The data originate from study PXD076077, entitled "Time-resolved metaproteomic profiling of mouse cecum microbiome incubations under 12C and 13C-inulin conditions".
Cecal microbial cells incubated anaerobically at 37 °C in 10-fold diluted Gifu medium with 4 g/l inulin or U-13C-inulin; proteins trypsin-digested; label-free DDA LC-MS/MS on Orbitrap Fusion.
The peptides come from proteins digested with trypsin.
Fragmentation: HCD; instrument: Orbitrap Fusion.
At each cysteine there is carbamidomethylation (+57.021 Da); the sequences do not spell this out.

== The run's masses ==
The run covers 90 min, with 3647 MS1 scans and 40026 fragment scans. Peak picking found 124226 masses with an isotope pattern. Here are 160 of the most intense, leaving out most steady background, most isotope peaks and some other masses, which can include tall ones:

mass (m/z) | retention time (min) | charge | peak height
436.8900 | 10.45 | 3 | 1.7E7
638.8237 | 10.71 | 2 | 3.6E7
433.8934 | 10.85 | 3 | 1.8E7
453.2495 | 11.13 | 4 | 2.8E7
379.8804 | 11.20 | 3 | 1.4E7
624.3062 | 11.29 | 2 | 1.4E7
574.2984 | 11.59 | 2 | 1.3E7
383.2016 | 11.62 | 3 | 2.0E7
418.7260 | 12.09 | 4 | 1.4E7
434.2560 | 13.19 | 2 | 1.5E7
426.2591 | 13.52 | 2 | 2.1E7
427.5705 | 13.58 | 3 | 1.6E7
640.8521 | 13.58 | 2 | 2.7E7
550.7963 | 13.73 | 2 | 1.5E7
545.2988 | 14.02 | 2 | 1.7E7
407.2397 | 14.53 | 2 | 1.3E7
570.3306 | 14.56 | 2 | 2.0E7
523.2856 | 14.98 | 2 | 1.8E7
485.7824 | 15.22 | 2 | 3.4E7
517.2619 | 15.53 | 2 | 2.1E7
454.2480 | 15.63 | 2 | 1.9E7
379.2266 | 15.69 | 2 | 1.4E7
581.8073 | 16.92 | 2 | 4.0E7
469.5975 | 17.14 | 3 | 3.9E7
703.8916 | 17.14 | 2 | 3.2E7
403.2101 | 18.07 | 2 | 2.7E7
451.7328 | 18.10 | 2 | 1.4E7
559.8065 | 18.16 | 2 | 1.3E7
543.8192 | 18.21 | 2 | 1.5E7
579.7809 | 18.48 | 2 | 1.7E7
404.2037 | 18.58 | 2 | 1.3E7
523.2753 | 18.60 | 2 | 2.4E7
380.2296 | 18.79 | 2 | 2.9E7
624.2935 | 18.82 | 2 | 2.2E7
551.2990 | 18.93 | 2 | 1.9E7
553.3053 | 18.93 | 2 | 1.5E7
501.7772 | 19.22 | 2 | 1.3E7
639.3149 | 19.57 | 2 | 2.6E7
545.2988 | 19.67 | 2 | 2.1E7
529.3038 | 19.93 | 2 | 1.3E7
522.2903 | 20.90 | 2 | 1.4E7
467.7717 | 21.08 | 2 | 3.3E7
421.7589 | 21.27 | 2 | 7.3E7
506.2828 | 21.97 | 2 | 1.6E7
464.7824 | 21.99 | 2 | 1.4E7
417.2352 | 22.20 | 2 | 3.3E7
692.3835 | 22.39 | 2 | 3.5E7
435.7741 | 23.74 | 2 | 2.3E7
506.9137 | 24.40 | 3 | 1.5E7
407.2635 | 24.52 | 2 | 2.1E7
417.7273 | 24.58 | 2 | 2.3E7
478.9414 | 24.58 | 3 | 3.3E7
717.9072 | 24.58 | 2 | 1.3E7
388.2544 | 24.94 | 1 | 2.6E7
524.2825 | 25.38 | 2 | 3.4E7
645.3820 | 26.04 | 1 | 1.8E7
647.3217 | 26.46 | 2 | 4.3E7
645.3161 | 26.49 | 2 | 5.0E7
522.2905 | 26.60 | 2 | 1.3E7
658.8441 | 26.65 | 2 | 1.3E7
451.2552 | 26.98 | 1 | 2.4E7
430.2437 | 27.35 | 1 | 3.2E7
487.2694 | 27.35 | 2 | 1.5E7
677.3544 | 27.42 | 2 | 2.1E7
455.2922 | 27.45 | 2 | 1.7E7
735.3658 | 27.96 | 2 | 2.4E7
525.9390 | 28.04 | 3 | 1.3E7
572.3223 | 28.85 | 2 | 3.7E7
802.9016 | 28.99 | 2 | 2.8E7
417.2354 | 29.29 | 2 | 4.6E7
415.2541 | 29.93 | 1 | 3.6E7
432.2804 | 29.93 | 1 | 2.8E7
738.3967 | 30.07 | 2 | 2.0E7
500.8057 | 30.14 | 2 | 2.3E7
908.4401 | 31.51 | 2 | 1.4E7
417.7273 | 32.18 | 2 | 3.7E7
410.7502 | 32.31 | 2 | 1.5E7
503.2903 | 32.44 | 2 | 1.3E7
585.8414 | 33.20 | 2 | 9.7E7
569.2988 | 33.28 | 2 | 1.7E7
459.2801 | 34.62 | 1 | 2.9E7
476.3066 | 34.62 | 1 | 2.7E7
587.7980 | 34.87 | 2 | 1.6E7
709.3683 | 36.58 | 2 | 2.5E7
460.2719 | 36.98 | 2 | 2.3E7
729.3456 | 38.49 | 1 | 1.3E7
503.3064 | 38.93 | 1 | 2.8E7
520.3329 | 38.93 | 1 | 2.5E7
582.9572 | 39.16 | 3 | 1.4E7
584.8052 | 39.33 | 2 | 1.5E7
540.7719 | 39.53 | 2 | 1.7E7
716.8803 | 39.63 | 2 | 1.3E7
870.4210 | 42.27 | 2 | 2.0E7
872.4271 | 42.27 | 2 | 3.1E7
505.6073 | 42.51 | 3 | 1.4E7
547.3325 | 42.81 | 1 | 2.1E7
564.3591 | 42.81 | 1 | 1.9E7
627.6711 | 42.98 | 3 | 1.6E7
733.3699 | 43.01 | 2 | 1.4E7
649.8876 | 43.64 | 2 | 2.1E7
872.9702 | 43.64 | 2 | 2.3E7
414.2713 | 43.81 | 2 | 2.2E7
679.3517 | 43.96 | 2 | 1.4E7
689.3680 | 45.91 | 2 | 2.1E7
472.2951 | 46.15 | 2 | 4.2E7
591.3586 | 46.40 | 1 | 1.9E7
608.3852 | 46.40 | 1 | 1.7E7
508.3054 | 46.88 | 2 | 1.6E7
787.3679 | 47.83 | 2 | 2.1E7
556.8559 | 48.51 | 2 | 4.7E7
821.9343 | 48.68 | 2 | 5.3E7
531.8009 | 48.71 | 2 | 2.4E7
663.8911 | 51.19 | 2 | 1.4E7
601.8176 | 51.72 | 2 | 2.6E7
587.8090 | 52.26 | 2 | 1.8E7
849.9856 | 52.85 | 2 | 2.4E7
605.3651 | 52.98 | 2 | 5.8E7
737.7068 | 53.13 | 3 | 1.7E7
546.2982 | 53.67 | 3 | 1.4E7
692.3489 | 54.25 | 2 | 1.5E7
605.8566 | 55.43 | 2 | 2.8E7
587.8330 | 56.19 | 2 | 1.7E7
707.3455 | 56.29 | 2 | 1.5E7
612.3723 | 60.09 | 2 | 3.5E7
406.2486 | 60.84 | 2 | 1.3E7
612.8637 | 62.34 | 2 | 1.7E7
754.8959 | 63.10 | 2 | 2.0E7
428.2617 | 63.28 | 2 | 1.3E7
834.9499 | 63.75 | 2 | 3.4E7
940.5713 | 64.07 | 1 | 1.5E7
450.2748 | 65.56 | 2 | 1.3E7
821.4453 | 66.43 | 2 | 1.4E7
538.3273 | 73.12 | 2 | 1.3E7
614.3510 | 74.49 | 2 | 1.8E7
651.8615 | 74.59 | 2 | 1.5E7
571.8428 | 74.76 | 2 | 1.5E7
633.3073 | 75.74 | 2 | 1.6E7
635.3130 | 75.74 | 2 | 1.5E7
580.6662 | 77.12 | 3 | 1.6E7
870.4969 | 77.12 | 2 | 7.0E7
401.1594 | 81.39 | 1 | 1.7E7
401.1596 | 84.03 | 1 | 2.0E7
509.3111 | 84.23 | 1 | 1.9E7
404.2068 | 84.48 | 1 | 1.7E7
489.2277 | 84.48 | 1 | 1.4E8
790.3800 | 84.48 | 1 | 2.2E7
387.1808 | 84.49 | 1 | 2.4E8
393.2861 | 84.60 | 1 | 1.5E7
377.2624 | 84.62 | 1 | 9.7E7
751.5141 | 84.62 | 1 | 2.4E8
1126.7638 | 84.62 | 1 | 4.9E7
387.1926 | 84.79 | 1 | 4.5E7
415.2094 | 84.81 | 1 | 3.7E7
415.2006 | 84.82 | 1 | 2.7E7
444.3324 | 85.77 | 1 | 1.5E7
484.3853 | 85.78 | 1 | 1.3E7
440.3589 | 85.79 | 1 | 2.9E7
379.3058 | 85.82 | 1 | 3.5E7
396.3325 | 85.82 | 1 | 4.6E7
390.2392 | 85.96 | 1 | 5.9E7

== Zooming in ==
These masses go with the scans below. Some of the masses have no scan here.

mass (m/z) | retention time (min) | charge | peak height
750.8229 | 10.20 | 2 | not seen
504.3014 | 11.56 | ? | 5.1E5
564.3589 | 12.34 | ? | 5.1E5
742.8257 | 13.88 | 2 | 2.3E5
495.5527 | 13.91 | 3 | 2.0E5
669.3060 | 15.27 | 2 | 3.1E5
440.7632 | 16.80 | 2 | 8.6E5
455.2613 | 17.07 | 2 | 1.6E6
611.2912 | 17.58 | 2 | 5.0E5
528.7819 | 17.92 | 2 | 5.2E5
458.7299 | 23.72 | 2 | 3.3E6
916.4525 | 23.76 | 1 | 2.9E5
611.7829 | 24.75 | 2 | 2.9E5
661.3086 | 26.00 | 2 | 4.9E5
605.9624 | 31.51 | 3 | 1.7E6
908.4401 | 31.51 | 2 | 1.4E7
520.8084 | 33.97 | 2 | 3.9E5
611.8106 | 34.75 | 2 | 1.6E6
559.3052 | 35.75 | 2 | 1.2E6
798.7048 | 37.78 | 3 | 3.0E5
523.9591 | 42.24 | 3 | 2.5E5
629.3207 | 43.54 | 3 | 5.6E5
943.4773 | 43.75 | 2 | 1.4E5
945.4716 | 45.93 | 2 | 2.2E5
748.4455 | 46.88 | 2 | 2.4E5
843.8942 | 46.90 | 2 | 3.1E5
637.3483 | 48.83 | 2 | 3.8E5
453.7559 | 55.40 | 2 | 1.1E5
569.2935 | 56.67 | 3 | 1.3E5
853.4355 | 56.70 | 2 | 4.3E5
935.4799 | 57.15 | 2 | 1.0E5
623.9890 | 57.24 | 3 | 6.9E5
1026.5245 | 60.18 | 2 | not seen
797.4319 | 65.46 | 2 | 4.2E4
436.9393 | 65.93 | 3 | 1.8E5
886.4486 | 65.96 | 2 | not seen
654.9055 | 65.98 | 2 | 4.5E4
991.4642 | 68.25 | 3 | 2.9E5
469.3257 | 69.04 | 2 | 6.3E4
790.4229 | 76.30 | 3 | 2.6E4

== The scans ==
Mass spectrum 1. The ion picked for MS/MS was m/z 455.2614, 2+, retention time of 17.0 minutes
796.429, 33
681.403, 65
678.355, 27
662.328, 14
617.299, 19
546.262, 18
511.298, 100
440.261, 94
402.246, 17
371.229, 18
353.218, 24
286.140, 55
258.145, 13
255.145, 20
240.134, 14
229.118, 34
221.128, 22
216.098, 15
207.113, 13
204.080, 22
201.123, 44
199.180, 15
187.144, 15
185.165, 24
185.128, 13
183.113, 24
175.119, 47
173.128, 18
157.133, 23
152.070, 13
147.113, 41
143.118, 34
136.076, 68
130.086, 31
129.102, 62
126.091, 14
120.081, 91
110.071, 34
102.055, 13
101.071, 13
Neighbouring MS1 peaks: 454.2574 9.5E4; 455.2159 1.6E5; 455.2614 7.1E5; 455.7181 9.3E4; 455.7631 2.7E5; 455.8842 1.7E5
Top candidate: LDGIAPAPR - 99%
Matched peaks:
y1	175.119
a2	201.123
b2	229.118
internal APA	240.134
y2-NH3	255.145
a3	258.145
b3	286.140
internal IAPA	353.218
y4	440.261
y5	511.298
y7	681.403
y8	796.429

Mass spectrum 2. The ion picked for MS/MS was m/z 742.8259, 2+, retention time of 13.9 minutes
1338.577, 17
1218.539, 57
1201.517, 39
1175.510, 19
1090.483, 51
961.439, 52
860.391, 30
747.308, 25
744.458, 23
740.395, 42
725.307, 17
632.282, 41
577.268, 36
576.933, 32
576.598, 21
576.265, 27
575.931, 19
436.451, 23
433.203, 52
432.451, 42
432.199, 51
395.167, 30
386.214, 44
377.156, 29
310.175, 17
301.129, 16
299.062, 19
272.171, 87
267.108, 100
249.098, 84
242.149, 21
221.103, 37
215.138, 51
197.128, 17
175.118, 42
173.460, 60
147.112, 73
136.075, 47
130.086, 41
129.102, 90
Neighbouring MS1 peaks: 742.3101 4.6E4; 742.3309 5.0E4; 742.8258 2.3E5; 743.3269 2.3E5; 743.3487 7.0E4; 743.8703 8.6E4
Top candidate: EHQETLDMDNPR - 99%
Matched peaks:
y1	175.118
internal TL-H2O	197.128
internal TL	215.138
b2-H2O	249.098
b2	267.108
y2	272.171
b3-H2O	377.156
y3	386.214
b3	395.167
y5	632.282
y6	747.308
y7	860.391
y8	961.439
y9	1090.483
y10-NH3	1201.517
y10	1218.539
y11-NH3	1338.577

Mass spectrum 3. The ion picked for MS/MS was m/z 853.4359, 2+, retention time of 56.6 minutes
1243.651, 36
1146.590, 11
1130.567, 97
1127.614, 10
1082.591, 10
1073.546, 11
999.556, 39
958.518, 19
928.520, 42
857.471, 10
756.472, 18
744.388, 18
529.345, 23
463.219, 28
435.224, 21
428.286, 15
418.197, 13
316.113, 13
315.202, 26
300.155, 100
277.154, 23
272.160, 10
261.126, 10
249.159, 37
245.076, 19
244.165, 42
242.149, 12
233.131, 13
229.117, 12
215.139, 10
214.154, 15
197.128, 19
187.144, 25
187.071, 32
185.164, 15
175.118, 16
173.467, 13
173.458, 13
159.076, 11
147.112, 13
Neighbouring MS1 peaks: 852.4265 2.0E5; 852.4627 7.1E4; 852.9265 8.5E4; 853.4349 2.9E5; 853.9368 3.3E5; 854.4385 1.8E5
Top candidate: GELYIGDTLSNDIAPK - 99%
Matched peaks:
y1	147.112
a2	159.076
b2	187.071
internal TL-CO	187.144
internal TL-H2O	197.128
internal TL	215.139
internal DI	229.117
y2	244.165
internal LY-CO	249.159
a3	272.160
internal LY	277.154
b3	300.155
y3	315.202
y4	428.286
a4	435.224
b4	463.219
y7	744.388
y8	857.471
y9	958.518
y10	1073.546
y11	1130.567
y12	1243.651

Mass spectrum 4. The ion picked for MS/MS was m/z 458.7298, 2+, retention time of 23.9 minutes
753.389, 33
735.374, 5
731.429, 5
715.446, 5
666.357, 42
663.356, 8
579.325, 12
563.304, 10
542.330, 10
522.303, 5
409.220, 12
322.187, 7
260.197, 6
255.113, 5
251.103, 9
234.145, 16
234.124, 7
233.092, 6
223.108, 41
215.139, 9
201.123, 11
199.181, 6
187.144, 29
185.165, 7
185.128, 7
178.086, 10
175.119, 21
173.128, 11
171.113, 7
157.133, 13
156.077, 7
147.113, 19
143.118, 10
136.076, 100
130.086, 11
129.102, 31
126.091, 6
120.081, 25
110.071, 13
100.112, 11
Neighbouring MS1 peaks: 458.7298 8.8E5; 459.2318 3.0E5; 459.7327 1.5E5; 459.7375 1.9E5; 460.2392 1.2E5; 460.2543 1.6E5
Top candidate: YSSGLSFR - 99%
Matched peaks:
imm. F	120.081
imm. Y	136.076
internal GL-CO	143.118
internal GL	171.113
internal LS-CO	173.128
y1	175.119
internal LS	201.123
a2	223.108
b2-H2O	233.092
b2	251.103
y2	322.187
y3	409.220
y4	522.303
y5	579.325
y6	666.357
y7-H2O	735.374
y7	753.389

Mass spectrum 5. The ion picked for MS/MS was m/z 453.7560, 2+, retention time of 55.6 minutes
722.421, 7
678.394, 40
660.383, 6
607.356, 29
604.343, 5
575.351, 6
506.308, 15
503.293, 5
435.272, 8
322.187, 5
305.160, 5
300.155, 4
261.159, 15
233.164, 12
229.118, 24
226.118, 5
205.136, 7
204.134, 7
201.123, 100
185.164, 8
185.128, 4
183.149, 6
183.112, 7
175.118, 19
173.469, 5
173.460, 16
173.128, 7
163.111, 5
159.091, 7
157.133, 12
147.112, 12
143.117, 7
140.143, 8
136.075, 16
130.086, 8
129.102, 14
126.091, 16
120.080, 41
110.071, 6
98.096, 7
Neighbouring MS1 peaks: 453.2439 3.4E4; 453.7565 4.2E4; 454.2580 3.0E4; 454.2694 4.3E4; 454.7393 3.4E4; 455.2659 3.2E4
Top candidate: DLATALFR - 99%
Matched peaks:
imm. F	120.080
internal LA-CO	157.133
y1	175.118
internal LA	185.128
a2	201.123
b2	229.118
internal LF-CO	233.164
internal LF	261.159
b3	300.155
y2-NH3	305.160
y2	322.187
y3	435.272
y4	506.308
y5	607.356
y6-H2O	660.383
y6	678.394

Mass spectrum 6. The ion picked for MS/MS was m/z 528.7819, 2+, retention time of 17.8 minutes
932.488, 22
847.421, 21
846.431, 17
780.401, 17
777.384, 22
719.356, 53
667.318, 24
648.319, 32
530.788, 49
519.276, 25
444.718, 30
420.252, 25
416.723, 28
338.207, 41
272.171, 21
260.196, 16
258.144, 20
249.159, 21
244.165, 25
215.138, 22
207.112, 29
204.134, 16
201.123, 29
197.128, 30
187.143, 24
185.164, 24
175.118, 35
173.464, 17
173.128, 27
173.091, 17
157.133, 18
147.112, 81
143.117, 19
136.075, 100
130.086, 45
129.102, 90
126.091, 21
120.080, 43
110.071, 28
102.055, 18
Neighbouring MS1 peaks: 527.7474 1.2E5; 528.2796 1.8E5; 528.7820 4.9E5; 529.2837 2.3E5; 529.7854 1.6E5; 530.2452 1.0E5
Top candidate: (pyro)-QILAEEKDK - 99%
Matched peaks:
imm. E	102.055
y1-H2O	129.102
y1-NH3	130.086
y1	147.112
a2	197.128
b2-H2O	207.112
b3	338.207
y7²⁺	416.723
y4	519.276
y5	648.319
y6	719.356

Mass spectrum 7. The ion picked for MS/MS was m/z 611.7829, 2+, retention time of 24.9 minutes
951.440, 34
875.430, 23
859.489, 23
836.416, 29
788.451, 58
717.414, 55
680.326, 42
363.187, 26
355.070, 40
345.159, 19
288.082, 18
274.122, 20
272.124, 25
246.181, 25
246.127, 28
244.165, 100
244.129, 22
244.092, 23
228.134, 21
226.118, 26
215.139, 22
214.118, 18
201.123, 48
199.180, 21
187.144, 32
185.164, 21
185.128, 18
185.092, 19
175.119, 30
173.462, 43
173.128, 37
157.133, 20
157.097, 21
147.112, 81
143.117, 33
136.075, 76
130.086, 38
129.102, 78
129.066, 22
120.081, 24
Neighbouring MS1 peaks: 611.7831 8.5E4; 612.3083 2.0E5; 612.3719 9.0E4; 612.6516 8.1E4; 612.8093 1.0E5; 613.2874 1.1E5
Top candidate: N(deam)GVDGVYSADPK - 80%
Matched peaks:
y1-H2O	129.102
y1-NH3	130.086
imm. Y	136.075
y1	147.112
a3	244.129
y2	244.165
b3	272.124
y6	680.326
y8	836.416
y9	951.440

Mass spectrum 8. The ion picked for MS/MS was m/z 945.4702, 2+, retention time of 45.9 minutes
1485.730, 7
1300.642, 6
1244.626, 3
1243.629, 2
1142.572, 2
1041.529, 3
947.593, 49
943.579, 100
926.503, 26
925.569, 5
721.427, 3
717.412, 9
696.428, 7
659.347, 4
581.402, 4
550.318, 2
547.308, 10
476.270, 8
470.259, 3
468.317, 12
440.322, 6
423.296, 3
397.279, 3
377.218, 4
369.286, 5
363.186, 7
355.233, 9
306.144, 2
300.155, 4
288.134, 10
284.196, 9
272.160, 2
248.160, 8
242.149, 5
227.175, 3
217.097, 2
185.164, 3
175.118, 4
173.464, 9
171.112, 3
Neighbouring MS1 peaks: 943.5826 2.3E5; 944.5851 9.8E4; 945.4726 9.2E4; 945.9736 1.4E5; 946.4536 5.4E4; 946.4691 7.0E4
Top candidate: FSAVGQGTTDPGLGELANR - 99%
Matched peaks:
y1	175.118
b2-H2O	217.097
b3-H2O	288.134
b3	306.144
y6	659.347
y9	926.503
y10	1041.529
y11	1142.572
y12	1243.629
y12 isotope	1244.626
y13	1300.642
y15	1485.730

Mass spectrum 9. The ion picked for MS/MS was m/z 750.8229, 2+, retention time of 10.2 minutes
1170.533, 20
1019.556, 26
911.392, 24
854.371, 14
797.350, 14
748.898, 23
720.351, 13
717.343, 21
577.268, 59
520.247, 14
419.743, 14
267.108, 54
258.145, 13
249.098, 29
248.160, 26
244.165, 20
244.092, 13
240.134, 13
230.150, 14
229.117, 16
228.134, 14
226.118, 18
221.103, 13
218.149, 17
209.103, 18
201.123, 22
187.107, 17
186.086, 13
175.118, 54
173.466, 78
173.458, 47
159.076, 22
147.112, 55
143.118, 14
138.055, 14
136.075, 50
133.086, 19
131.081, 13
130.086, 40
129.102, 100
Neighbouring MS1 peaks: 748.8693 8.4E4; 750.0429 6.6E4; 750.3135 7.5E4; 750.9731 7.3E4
Top candidate: EHQETLDM(ox)DNPR - 60%
Matched peaks:
y1	175.118
b2-H2O	249.098
b2	267.108
y10-CH4SO	1170.533

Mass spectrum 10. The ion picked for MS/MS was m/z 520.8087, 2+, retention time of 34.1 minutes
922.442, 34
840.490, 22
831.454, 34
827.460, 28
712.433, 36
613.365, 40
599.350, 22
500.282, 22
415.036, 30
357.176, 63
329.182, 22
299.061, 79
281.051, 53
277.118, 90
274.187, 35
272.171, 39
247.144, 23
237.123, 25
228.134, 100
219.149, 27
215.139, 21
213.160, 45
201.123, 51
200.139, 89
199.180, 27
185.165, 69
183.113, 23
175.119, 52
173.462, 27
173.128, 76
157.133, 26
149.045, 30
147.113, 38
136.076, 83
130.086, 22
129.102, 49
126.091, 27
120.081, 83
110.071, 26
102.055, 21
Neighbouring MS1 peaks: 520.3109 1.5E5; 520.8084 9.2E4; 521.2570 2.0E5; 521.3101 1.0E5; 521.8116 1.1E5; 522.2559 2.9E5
Top candidate: SLQVLVEPR - 99%
Matched peaks:
imm. E	102.055
a2	173.128
y1	175.119
b2-H2O	183.113
b2	201.123
y2	272.171
b3	329.182
y4	500.282
y5	613.365
y6	712.433
y7	840.490

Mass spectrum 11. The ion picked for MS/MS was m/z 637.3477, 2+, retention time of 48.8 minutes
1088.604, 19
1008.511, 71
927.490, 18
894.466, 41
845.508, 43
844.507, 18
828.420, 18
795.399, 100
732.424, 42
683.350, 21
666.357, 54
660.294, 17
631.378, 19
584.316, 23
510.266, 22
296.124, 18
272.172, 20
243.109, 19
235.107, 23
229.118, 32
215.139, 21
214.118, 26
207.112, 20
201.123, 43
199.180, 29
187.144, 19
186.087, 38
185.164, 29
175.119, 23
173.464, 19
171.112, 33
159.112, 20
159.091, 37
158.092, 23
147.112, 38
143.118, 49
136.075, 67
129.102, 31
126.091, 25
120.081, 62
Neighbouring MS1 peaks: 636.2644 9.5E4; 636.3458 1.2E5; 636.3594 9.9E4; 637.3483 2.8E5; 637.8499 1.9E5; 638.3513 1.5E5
Top candidate: NAGWLTGATALAK - 99%
Matched peaks:
y1-H2O	129.102
y1	147.112
a2	158.092
imm. W	159.091
b2	186.087
y2-NH3	201.123
b3	243.109
y7	631.378
y8	732.424
y9	845.508
y11	1088.604

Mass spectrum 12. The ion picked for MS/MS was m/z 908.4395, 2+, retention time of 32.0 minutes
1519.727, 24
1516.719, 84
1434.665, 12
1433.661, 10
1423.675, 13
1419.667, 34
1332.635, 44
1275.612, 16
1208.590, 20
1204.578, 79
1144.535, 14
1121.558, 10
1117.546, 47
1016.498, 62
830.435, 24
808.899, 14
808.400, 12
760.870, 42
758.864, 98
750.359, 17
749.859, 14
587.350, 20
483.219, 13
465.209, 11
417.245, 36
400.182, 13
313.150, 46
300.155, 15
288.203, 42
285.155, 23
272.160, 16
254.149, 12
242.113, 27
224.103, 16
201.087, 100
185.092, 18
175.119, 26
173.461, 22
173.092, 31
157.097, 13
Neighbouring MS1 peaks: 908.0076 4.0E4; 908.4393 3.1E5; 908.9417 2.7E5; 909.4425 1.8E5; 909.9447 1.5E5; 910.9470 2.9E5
Top candidate: AEVPSGASTGENEAVELR - 99%
Matched peaks:
internal PS-CO	157.097
a2	173.092
y1	175.119
internal PS	185.092
b2	201.087
internal PSG-H2O	224.103
internal PSG	242.113
a3	272.160
y2	288.203
b3	300.155
internal PSGA	313.150
internal PSGAS	400.182
y3	417.245
y5	587.350
y15-H2O²⁺	749.859
y15-H2O²⁺ isotope	750.359
y15²⁺	758.864
y16²⁺	808.400
y16²⁺ isotope	808.899
y7	830.435
y9	1016.498
y10	1117.546
y11	1204.578
y12	1275.612
y13	1332.635
y14	1419.667
y15	1516.719

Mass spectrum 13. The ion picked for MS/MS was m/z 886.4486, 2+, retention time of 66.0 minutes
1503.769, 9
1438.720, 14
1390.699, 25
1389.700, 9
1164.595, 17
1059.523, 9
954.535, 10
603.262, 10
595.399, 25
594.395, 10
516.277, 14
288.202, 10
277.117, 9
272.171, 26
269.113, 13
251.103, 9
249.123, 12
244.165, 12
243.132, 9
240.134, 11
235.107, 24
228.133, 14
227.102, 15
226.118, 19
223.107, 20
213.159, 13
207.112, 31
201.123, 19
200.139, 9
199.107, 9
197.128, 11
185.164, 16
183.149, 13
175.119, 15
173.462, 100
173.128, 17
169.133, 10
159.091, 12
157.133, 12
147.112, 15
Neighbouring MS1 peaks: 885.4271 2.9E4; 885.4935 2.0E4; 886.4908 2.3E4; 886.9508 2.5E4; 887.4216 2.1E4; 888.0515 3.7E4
Top candidate: AYVFESLRPTPELSY - 80%
Matched peaks:
a2	207.112
b2	235.107
y2-H2O	251.103
y2	269.113
b10	1164.595
b12	1390.699
y12	1438.720
b13	1503.769

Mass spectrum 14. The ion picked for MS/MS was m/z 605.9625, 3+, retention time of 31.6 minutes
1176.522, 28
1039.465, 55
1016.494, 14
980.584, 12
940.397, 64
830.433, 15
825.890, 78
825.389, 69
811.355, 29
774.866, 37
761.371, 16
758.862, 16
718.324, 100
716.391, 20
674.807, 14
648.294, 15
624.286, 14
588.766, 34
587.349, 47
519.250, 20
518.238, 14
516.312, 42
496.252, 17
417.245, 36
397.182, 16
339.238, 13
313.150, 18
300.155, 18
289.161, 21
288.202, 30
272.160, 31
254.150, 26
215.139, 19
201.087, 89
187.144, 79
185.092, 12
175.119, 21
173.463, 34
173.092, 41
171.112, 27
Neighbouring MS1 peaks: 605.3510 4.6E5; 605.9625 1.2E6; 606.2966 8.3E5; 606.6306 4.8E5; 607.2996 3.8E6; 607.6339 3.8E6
The same neutral mass as scan 12, in a different charge state and at about the same time. The peaks in common include scan 12's b3, y1, y2, y3, y5, y7, y9 and y15²⁺.
Top candidate: AEVPSGASTGENEAVELR - 99%
Matched peaks:
a2	173.092
y1	175.119
b2	201.087
a3	272.160
y2	288.202
b3	300.155
internal PSGA	313.150
y3	417.245
y4	516.312
y5	587.349
y6	716.391
y15²⁺	758.862
y7	830.433
y9	1016.494

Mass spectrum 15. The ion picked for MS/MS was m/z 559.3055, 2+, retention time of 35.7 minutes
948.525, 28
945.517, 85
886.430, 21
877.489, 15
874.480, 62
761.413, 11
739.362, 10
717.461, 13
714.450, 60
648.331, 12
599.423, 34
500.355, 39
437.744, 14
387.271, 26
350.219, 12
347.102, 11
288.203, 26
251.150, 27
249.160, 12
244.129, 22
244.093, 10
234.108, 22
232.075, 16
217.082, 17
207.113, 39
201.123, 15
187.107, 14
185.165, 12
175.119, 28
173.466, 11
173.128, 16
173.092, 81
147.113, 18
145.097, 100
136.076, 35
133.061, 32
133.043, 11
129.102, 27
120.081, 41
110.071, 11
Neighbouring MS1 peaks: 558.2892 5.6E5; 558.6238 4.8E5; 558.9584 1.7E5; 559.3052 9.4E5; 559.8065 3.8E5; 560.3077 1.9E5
Top candidate: TAACDVLVIR - 99%
Matched peaks:
imm. C(cam)	133.043
a2	145.097
b2	173.092
y1	175.119
internal AC	232.075
b3	244.129
y2	288.203
internal ACD	347.102
y3	387.271
y7²⁺	437.744
y4	500.355
y5	599.423
y6	714.450
y7	874.480
y8	945.517

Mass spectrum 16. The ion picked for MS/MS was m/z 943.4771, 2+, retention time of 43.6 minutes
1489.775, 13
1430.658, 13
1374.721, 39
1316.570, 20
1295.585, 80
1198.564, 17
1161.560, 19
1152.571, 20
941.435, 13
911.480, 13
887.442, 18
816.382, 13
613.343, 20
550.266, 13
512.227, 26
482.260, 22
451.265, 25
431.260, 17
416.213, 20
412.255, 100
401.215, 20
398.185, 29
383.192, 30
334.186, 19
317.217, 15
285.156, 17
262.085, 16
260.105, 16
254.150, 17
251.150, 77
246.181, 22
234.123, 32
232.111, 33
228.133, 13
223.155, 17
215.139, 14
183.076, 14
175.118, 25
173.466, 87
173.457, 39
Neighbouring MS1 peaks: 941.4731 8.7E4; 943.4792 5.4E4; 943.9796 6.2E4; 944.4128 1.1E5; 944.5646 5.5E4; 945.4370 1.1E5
Top candidate: LHM(ox)NPEQTIEFVNAVK - 90%
Matched peaks:
a2	223.155
y2	246.181
b2	251.150
internal VNA	285.156
y3	317.217
b3-CH4SO	334.186
b3	398.185
y4	431.260
b4	512.227
parent-CH4SO²⁺	911.480
y12	1374.721

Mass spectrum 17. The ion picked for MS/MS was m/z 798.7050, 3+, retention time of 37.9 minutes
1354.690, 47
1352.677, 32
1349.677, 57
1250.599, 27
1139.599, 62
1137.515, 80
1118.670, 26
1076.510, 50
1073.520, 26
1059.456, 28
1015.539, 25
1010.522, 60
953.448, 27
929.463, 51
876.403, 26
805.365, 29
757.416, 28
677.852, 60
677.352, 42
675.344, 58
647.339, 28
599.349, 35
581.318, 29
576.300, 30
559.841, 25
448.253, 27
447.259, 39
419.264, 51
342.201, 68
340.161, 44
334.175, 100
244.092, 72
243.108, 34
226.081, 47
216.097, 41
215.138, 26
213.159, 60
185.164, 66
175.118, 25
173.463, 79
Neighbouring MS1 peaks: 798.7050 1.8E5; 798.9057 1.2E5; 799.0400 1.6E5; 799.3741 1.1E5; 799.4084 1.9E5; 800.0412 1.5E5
Top candidate: NENGEDM(ox)LQHAPLGDASPVEVR - 90%
Matched peaks:
y1	175.118
a2	216.097
b2-H2O	226.081
b2	244.092
y5	599.349
y7	757.416
y9	929.463
y11	1139.599

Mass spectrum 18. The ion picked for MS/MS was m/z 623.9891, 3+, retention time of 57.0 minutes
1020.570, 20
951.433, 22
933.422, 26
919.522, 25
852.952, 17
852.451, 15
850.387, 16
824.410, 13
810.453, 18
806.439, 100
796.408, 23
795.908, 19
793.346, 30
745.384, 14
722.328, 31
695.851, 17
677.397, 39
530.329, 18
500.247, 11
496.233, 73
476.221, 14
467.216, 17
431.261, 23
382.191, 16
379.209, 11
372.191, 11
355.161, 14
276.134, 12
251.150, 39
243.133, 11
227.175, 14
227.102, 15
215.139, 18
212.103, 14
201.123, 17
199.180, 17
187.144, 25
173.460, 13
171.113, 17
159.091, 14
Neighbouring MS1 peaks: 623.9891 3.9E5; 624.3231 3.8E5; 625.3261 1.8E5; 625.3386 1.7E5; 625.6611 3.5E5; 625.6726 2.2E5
Compared with scan 16, this peptide measures about 15.99 Da lighter. The peaks in common include scan 16's b2 and y4. Shifted by that mass: scan 16's b3 to 382.191, b4 to 496.233.
Top candidate: LHMNPEQTIEFVNAVK - 99%
Matched peaks:
internal AV	171.113
internal TI-CO	187.144
internal NP	212.103
internal TI	215.139
internal PE	227.102
internal IE	243.133
b2	251.150
internal PEQ	355.161
b3	382.191
y4	431.261
b8-H2O²⁺	467.216
b8²⁺	476.221
b4	496.233
y5	530.329
y6	677.397
b6	722.328
y7	806.439
b7	850.387
y8	919.522
b8-H2O	933.422
b8	951.433
y9	1020.570

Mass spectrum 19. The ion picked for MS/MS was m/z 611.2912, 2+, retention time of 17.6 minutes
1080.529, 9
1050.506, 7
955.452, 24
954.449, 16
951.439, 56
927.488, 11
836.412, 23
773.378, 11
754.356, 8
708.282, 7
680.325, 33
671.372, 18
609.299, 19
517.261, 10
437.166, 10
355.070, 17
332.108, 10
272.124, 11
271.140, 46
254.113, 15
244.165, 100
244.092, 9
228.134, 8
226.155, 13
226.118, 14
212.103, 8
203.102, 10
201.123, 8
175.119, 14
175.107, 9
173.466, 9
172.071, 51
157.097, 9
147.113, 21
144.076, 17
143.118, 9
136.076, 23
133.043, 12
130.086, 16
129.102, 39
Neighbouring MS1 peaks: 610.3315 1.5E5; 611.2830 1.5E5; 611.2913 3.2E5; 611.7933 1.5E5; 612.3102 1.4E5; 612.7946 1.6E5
Top candidate: NGVDGVYSADPK - 99%
Matched peaks:
y1-H2O	129.102
y1-NH3	130.086
imm. Y	136.076
a2	144.076
y1	147.113
internal GV	157.097
b2	172.071
y2-H2O	226.155
y2	244.165
b3-NH3	254.113
b3	271.140
internal GVD	272.124
internal YSAD	437.166
y5	517.261
y6	680.325
y8	836.412
y9	951.439
y10	1050.506

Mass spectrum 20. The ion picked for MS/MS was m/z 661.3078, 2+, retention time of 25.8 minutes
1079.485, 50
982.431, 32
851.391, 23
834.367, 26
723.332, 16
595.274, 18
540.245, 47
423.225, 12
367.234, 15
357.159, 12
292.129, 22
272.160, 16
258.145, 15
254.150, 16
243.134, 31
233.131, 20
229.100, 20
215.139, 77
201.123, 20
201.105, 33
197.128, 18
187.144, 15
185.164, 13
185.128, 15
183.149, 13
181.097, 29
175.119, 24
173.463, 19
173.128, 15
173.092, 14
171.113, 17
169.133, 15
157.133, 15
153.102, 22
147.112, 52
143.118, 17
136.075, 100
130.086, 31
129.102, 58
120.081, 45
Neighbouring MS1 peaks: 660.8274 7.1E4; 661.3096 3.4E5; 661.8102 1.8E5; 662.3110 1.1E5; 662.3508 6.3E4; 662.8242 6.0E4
Top candidate: LEPMQQGDFEK - 99%
Matched peaks:
imm. F	120.081
y1-H2O	129.102
y1-NH3	130.086
y1	147.112
internal PM-CO	201.105
a2	215.139
internal PM	229.100
b2	243.134
y2-H2O	258.145
internal PMQ	357.159
y3	423.225
y9²⁺	540.245
y5	595.274
y6	723.332
y7-NH3	834.367
y7	851.391
y8	982.431
y9	1079.485

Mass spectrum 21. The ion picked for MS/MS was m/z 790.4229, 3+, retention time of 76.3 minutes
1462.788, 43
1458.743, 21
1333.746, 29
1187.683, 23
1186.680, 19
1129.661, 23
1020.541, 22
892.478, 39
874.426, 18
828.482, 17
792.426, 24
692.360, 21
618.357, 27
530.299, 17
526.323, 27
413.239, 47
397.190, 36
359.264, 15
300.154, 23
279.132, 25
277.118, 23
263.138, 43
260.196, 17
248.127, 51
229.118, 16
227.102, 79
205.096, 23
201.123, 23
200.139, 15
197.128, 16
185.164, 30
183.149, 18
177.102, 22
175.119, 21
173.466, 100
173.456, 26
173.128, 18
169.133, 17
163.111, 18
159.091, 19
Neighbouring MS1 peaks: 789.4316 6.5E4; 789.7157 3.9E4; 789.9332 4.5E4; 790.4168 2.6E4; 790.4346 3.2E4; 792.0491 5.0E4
Top candidate: no reliable match

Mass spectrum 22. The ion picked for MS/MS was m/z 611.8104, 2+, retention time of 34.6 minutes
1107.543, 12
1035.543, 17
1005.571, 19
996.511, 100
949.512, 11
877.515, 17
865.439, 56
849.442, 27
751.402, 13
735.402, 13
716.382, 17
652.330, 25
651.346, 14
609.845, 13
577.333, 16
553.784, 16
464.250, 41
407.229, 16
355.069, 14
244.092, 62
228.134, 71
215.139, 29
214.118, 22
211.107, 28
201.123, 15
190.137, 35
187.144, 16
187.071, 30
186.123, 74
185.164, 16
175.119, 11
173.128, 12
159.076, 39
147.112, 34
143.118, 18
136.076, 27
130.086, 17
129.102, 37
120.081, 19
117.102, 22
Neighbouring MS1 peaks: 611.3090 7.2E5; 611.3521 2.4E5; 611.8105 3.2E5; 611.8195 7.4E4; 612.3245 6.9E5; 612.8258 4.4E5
Top candidate: IEMNSAIGPYK - 99%
Matched peaks:
y1-H2O	129.102
y1-NH3	130.086
imm. Y	136.076
y1	147.112
a2	215.139
y3	407.229
y4	464.250
y5	577.333
y7	735.402
y8	849.442

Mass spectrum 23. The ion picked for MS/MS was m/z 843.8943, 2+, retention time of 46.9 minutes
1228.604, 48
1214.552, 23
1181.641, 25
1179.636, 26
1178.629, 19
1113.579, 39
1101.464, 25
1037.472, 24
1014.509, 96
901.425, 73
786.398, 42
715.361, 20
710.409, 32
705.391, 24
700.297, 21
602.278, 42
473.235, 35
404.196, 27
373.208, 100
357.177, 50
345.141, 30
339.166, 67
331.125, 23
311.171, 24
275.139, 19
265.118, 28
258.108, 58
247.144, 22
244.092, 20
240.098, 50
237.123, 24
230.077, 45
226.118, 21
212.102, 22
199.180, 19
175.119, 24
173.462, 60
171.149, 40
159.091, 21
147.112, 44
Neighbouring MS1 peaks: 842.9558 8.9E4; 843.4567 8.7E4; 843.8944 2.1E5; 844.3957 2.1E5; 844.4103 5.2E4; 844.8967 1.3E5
Top candidate: DNTQDVIDAINDPEK - 99%
Matched peaks:
y1	147.112
b2	230.077
b3	331.125
internal TQD	345.141
y3	373.208
y5	602.278
y6	715.361
y7	786.398
y8	901.425
y9	1014.509
y10	1113.579
y11	1228.604

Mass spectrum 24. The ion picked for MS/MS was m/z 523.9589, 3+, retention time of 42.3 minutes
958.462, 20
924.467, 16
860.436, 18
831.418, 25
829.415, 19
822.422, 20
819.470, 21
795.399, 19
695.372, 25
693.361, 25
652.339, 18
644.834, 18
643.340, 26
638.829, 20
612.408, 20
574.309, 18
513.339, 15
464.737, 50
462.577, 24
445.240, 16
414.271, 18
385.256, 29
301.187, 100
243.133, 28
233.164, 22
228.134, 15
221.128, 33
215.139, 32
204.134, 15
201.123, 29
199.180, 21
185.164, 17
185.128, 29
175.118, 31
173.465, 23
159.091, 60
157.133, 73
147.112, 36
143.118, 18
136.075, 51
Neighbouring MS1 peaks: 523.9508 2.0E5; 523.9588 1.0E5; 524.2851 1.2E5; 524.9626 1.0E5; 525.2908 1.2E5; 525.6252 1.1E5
Top candidate: KGTSAPTWEVVIPGK - 99%
Matched peaks:
y1	147.112
imm. W	159.091
y2	204.134
y3	301.187
y4	414.271
b5	445.240
y5	513.339
y6	612.408
b7	643.340
b8	829.415
b9	958.462

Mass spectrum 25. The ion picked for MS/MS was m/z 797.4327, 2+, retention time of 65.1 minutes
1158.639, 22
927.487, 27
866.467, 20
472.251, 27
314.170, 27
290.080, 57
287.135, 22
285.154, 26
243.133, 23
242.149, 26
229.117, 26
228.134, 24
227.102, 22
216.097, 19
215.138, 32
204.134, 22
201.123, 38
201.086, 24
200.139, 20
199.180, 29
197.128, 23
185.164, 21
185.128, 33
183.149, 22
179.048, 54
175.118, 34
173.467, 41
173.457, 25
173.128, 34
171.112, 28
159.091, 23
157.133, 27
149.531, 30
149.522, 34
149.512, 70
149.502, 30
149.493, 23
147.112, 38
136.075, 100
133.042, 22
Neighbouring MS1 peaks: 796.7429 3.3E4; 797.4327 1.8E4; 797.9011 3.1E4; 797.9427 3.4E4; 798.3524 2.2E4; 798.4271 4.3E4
Top candidate: unassigned

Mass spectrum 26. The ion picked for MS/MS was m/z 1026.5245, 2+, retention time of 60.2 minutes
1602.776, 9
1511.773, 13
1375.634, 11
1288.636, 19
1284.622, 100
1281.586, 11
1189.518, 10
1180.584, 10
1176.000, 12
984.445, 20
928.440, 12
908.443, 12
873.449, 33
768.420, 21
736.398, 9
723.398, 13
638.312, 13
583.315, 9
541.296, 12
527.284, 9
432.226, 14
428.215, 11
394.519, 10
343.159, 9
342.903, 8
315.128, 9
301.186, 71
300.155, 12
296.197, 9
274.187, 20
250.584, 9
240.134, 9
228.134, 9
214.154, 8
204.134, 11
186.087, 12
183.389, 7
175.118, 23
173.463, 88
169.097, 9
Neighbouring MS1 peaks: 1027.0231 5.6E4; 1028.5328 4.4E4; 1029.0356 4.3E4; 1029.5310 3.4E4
Top candidate: AGLGELNLPANEPGSSIMPGK - 90%
Matched peaks:
internal PA	169.097
internal AN	186.087
y2	204.134
a3	214.154
internal LN	228.134
internal LGE	300.155
y3	301.186
internal ANE	315.128
b5	428.215
y4	432.226
b6	541.296
b7-NH3	638.312
b8	768.420
y9	873.449
y13	1284.622

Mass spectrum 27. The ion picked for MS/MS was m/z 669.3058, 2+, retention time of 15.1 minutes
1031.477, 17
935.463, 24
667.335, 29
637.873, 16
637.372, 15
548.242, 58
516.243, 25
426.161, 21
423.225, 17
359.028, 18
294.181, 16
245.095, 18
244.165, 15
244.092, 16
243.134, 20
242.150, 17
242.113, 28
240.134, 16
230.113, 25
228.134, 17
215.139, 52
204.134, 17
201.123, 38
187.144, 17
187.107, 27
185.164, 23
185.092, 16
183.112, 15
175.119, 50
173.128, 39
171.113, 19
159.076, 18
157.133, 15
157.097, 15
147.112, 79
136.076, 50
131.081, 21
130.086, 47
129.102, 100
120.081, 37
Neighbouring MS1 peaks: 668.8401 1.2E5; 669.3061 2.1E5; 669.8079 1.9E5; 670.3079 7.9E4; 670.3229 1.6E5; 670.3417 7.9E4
Compared with scan 20, the neutral mass is about 16.00 Da heavier. The peaks in common include that scan's b2, y1 and y3. Moved by the same mass, divided by the ion's charge: that scan's y9²⁺ to 548.242.
Top candidate: LEPM(ox)QQGDFEK - 90%
Matched peaks:
imm. F	120.081
y1-H2O	129.102
y1-NH3	130.086
y1	147.112
a2	215.139
b2	243.134
y3	423.225
y9-CH4SO²⁺	516.243
y9²⁺	548.242
y9-CH4SO	1031.477

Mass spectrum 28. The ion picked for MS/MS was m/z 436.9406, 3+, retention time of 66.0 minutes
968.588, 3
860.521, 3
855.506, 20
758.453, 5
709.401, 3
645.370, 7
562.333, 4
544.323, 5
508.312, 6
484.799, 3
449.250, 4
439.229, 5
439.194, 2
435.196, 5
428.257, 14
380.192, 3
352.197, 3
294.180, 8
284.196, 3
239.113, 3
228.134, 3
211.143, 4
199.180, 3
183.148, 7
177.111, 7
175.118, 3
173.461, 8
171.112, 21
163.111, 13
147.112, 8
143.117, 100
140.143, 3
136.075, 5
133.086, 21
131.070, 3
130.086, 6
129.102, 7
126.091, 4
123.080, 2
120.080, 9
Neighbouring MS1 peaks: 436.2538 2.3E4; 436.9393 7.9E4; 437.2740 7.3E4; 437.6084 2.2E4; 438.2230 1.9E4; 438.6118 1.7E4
Top candidate: GLGILPLHTIFK - 99%
Matched peaks:
imm. F	120.080
y1-H2O	129.102
y1-NH3	130.086
a2	143.117
y1	147.112
b2	171.112
internal LP-CO	183.148
internal LP	211.143
b3	228.134
internal HT	239.113
internal LGI	284.196
y2	294.180
internal LHT	352.197
y7²⁺	428.257
internal PLHT	449.250
y8²⁺	484.799
y4	508.312
internal PLHTI	562.333
y5	645.370
internal PLHTIF	709.401
y6	758.453
y7	855.506
y8	968.588

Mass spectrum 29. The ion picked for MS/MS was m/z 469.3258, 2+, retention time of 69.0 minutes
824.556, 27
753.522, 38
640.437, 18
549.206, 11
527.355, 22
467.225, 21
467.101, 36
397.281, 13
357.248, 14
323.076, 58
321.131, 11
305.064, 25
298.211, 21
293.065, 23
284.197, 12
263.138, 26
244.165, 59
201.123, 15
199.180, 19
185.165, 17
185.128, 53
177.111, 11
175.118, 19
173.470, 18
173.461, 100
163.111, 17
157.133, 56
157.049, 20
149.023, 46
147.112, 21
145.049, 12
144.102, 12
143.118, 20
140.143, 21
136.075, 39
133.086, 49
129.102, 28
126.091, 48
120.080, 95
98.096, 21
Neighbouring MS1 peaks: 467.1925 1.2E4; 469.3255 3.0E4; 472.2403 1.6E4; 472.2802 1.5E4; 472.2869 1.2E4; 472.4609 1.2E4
Top candidate: IALLGLLPK - 99%
Matched peaks:
y1-H2O	129.102
y1	147.112
a2	157.133
b2	185.128
y2	244.165
internal LLG	284.197
b3	298.211
y3	357.248
internal LLGL	397.281
y5	527.355
y6	640.437
y7	753.522
y8	824.556

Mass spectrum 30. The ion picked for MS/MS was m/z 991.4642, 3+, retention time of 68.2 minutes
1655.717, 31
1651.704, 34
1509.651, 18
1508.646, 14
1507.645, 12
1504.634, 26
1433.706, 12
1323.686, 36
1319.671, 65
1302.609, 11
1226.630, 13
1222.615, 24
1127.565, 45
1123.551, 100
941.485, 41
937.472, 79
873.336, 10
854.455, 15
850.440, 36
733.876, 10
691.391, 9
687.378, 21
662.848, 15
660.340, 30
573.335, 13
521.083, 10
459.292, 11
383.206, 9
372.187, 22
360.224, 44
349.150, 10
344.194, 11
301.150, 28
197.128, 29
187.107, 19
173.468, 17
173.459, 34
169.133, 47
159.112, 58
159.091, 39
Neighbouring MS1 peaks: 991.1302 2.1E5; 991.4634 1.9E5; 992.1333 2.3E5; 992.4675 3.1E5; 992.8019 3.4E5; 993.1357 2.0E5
Top candidate: SVNAYMLGEHGDTEFPVWSYNNVGGVK picked at isotope +2 - 99%
Matched peaks:
imm. W	159.091
a2	159.112
internal PV-CO	169.133
b2	187.107
internal PV	197.128
b3	301.150
y7²⁺	344.194
internal NAY	349.150
y4	360.224
b4	372.187
internal PVW	383.206
y5	459.292
y6	573.335
y12²⁺	660.340
y7	687.378
y13²⁺	733.876
y8	850.440
y9	937.472
y10	1123.551
y11	1222.615
y12	1319.671
b14	1504.634
b15	1651.704

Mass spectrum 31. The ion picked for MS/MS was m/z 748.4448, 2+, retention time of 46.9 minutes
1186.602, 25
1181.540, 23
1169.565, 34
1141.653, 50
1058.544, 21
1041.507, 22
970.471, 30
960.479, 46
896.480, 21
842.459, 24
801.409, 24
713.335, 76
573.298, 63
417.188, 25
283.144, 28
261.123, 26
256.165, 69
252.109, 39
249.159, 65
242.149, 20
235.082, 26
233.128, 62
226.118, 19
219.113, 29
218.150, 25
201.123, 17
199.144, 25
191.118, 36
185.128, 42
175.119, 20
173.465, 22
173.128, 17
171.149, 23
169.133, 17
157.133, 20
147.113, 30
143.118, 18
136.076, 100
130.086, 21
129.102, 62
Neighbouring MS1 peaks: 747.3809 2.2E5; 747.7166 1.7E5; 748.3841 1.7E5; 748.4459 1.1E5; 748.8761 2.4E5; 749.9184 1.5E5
Top candidate: LAAVPVTSAAVALQGK - 50%
Matched peaks:
y1-H2O	129.102
y1-NH3	130.086
y1	147.113
a2	157.133
b2	185.128
b3	256.165
y12	1141.653

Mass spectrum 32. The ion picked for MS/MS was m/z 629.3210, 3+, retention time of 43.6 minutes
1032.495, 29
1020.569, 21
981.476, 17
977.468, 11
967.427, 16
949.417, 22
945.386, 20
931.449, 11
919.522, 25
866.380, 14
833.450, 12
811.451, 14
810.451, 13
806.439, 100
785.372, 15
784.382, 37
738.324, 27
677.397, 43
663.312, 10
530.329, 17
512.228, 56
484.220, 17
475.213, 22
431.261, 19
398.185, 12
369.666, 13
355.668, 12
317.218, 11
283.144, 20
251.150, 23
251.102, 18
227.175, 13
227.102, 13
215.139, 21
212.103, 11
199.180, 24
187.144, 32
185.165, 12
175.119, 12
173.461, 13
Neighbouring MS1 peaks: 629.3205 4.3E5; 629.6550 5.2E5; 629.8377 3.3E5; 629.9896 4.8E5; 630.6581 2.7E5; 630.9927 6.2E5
Same neutral mass as scan 16, in a different charge state and at about the same time. The peaks in common include scan 16's b2, b3, b4, y3 and y4.
Top candidate: LHM(ox)NPEQTIEFVNAVK - 99%
Matched peaks:
internal TI-CO	187.144
internal NP	212.103
internal TI	215.139
internal PE	227.102
b2	251.150
y3	317.218
b6²⁺	369.666
b3	398.185
y4	431.261
b8-H2O²⁺	475.213
b8²⁺	484.220
b4	512.228
y5	530.329
y6	677.397
b6	738.324
b13²⁺	785.372
y7	806.439
b7	866.380
y8	919.522
b8-H2O	949.417
b8	967.427
y9	1020.569

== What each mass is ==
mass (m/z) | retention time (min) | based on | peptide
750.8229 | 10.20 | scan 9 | EHQETLDM(ox)DNPR (uncertain)
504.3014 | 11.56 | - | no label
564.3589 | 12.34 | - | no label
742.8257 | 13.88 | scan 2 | EHQETLDMDNPR
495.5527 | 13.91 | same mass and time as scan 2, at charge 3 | EHQETLDMDNPR
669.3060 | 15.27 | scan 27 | LEPM(ox)QQGDFEK
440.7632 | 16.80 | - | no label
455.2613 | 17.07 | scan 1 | LDGIAPAPR
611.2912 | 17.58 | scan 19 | NGVDGVYSADPK
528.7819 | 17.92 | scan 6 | (pyro)-QILAEEKDK
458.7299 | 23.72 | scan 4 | YSSGLSFR
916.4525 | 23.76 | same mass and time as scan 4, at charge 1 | YSSGLSFR
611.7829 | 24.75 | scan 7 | N(deam)GVDGVYSADPK (uncertain)
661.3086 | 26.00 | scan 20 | LEPMQQGDFEK
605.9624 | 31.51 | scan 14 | AEVPSGASTGENEAVELR
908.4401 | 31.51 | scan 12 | AEVPSGASTGENEAVELR
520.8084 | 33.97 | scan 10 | SLQVLVEPR
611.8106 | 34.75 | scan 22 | IEMNSAIGPYK
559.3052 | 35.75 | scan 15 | TAACDVLVIR
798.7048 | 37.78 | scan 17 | NENGEDM(ox)LQHAPLGDASPVEVR
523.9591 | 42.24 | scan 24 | KGTSAPTWEVVIPGK
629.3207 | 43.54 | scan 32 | LHM(ox)NPEQTIEFVNAVK
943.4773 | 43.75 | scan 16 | LHM(ox)NPEQTIEFVNAVK
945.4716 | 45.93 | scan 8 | FSAVGQGTTDPGLGELANR
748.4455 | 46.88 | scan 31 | LAAVPVTSAAVALQGK (only a guess)
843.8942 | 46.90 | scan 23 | DNTQDVIDAINDPEK
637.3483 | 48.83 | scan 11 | NAGWLTGATALAK
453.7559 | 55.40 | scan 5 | DLATALFR
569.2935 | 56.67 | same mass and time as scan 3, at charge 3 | GELYIGDTLSNDIAPK
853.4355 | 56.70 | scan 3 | GELYIGDTLSNDIAPK
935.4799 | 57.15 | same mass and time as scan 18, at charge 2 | LHMNPEQTIEFVNAVK
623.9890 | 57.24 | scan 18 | LHMNPEQTIEFVNAVK
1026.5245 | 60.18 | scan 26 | AGLGELNLPANEPGSSIMPGK
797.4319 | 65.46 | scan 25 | no label
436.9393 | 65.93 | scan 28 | GLGILPLHTIFK
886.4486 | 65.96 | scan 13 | AYVFESLRPTPELSY (uncertain)
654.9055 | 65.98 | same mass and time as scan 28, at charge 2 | GLGILPLHTIFK
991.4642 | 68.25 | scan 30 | SVNAYMLGEHGDTEFPVWSYNNVGGVK picked at isotope +2
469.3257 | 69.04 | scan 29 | IALLGLLPK
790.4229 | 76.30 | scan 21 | no label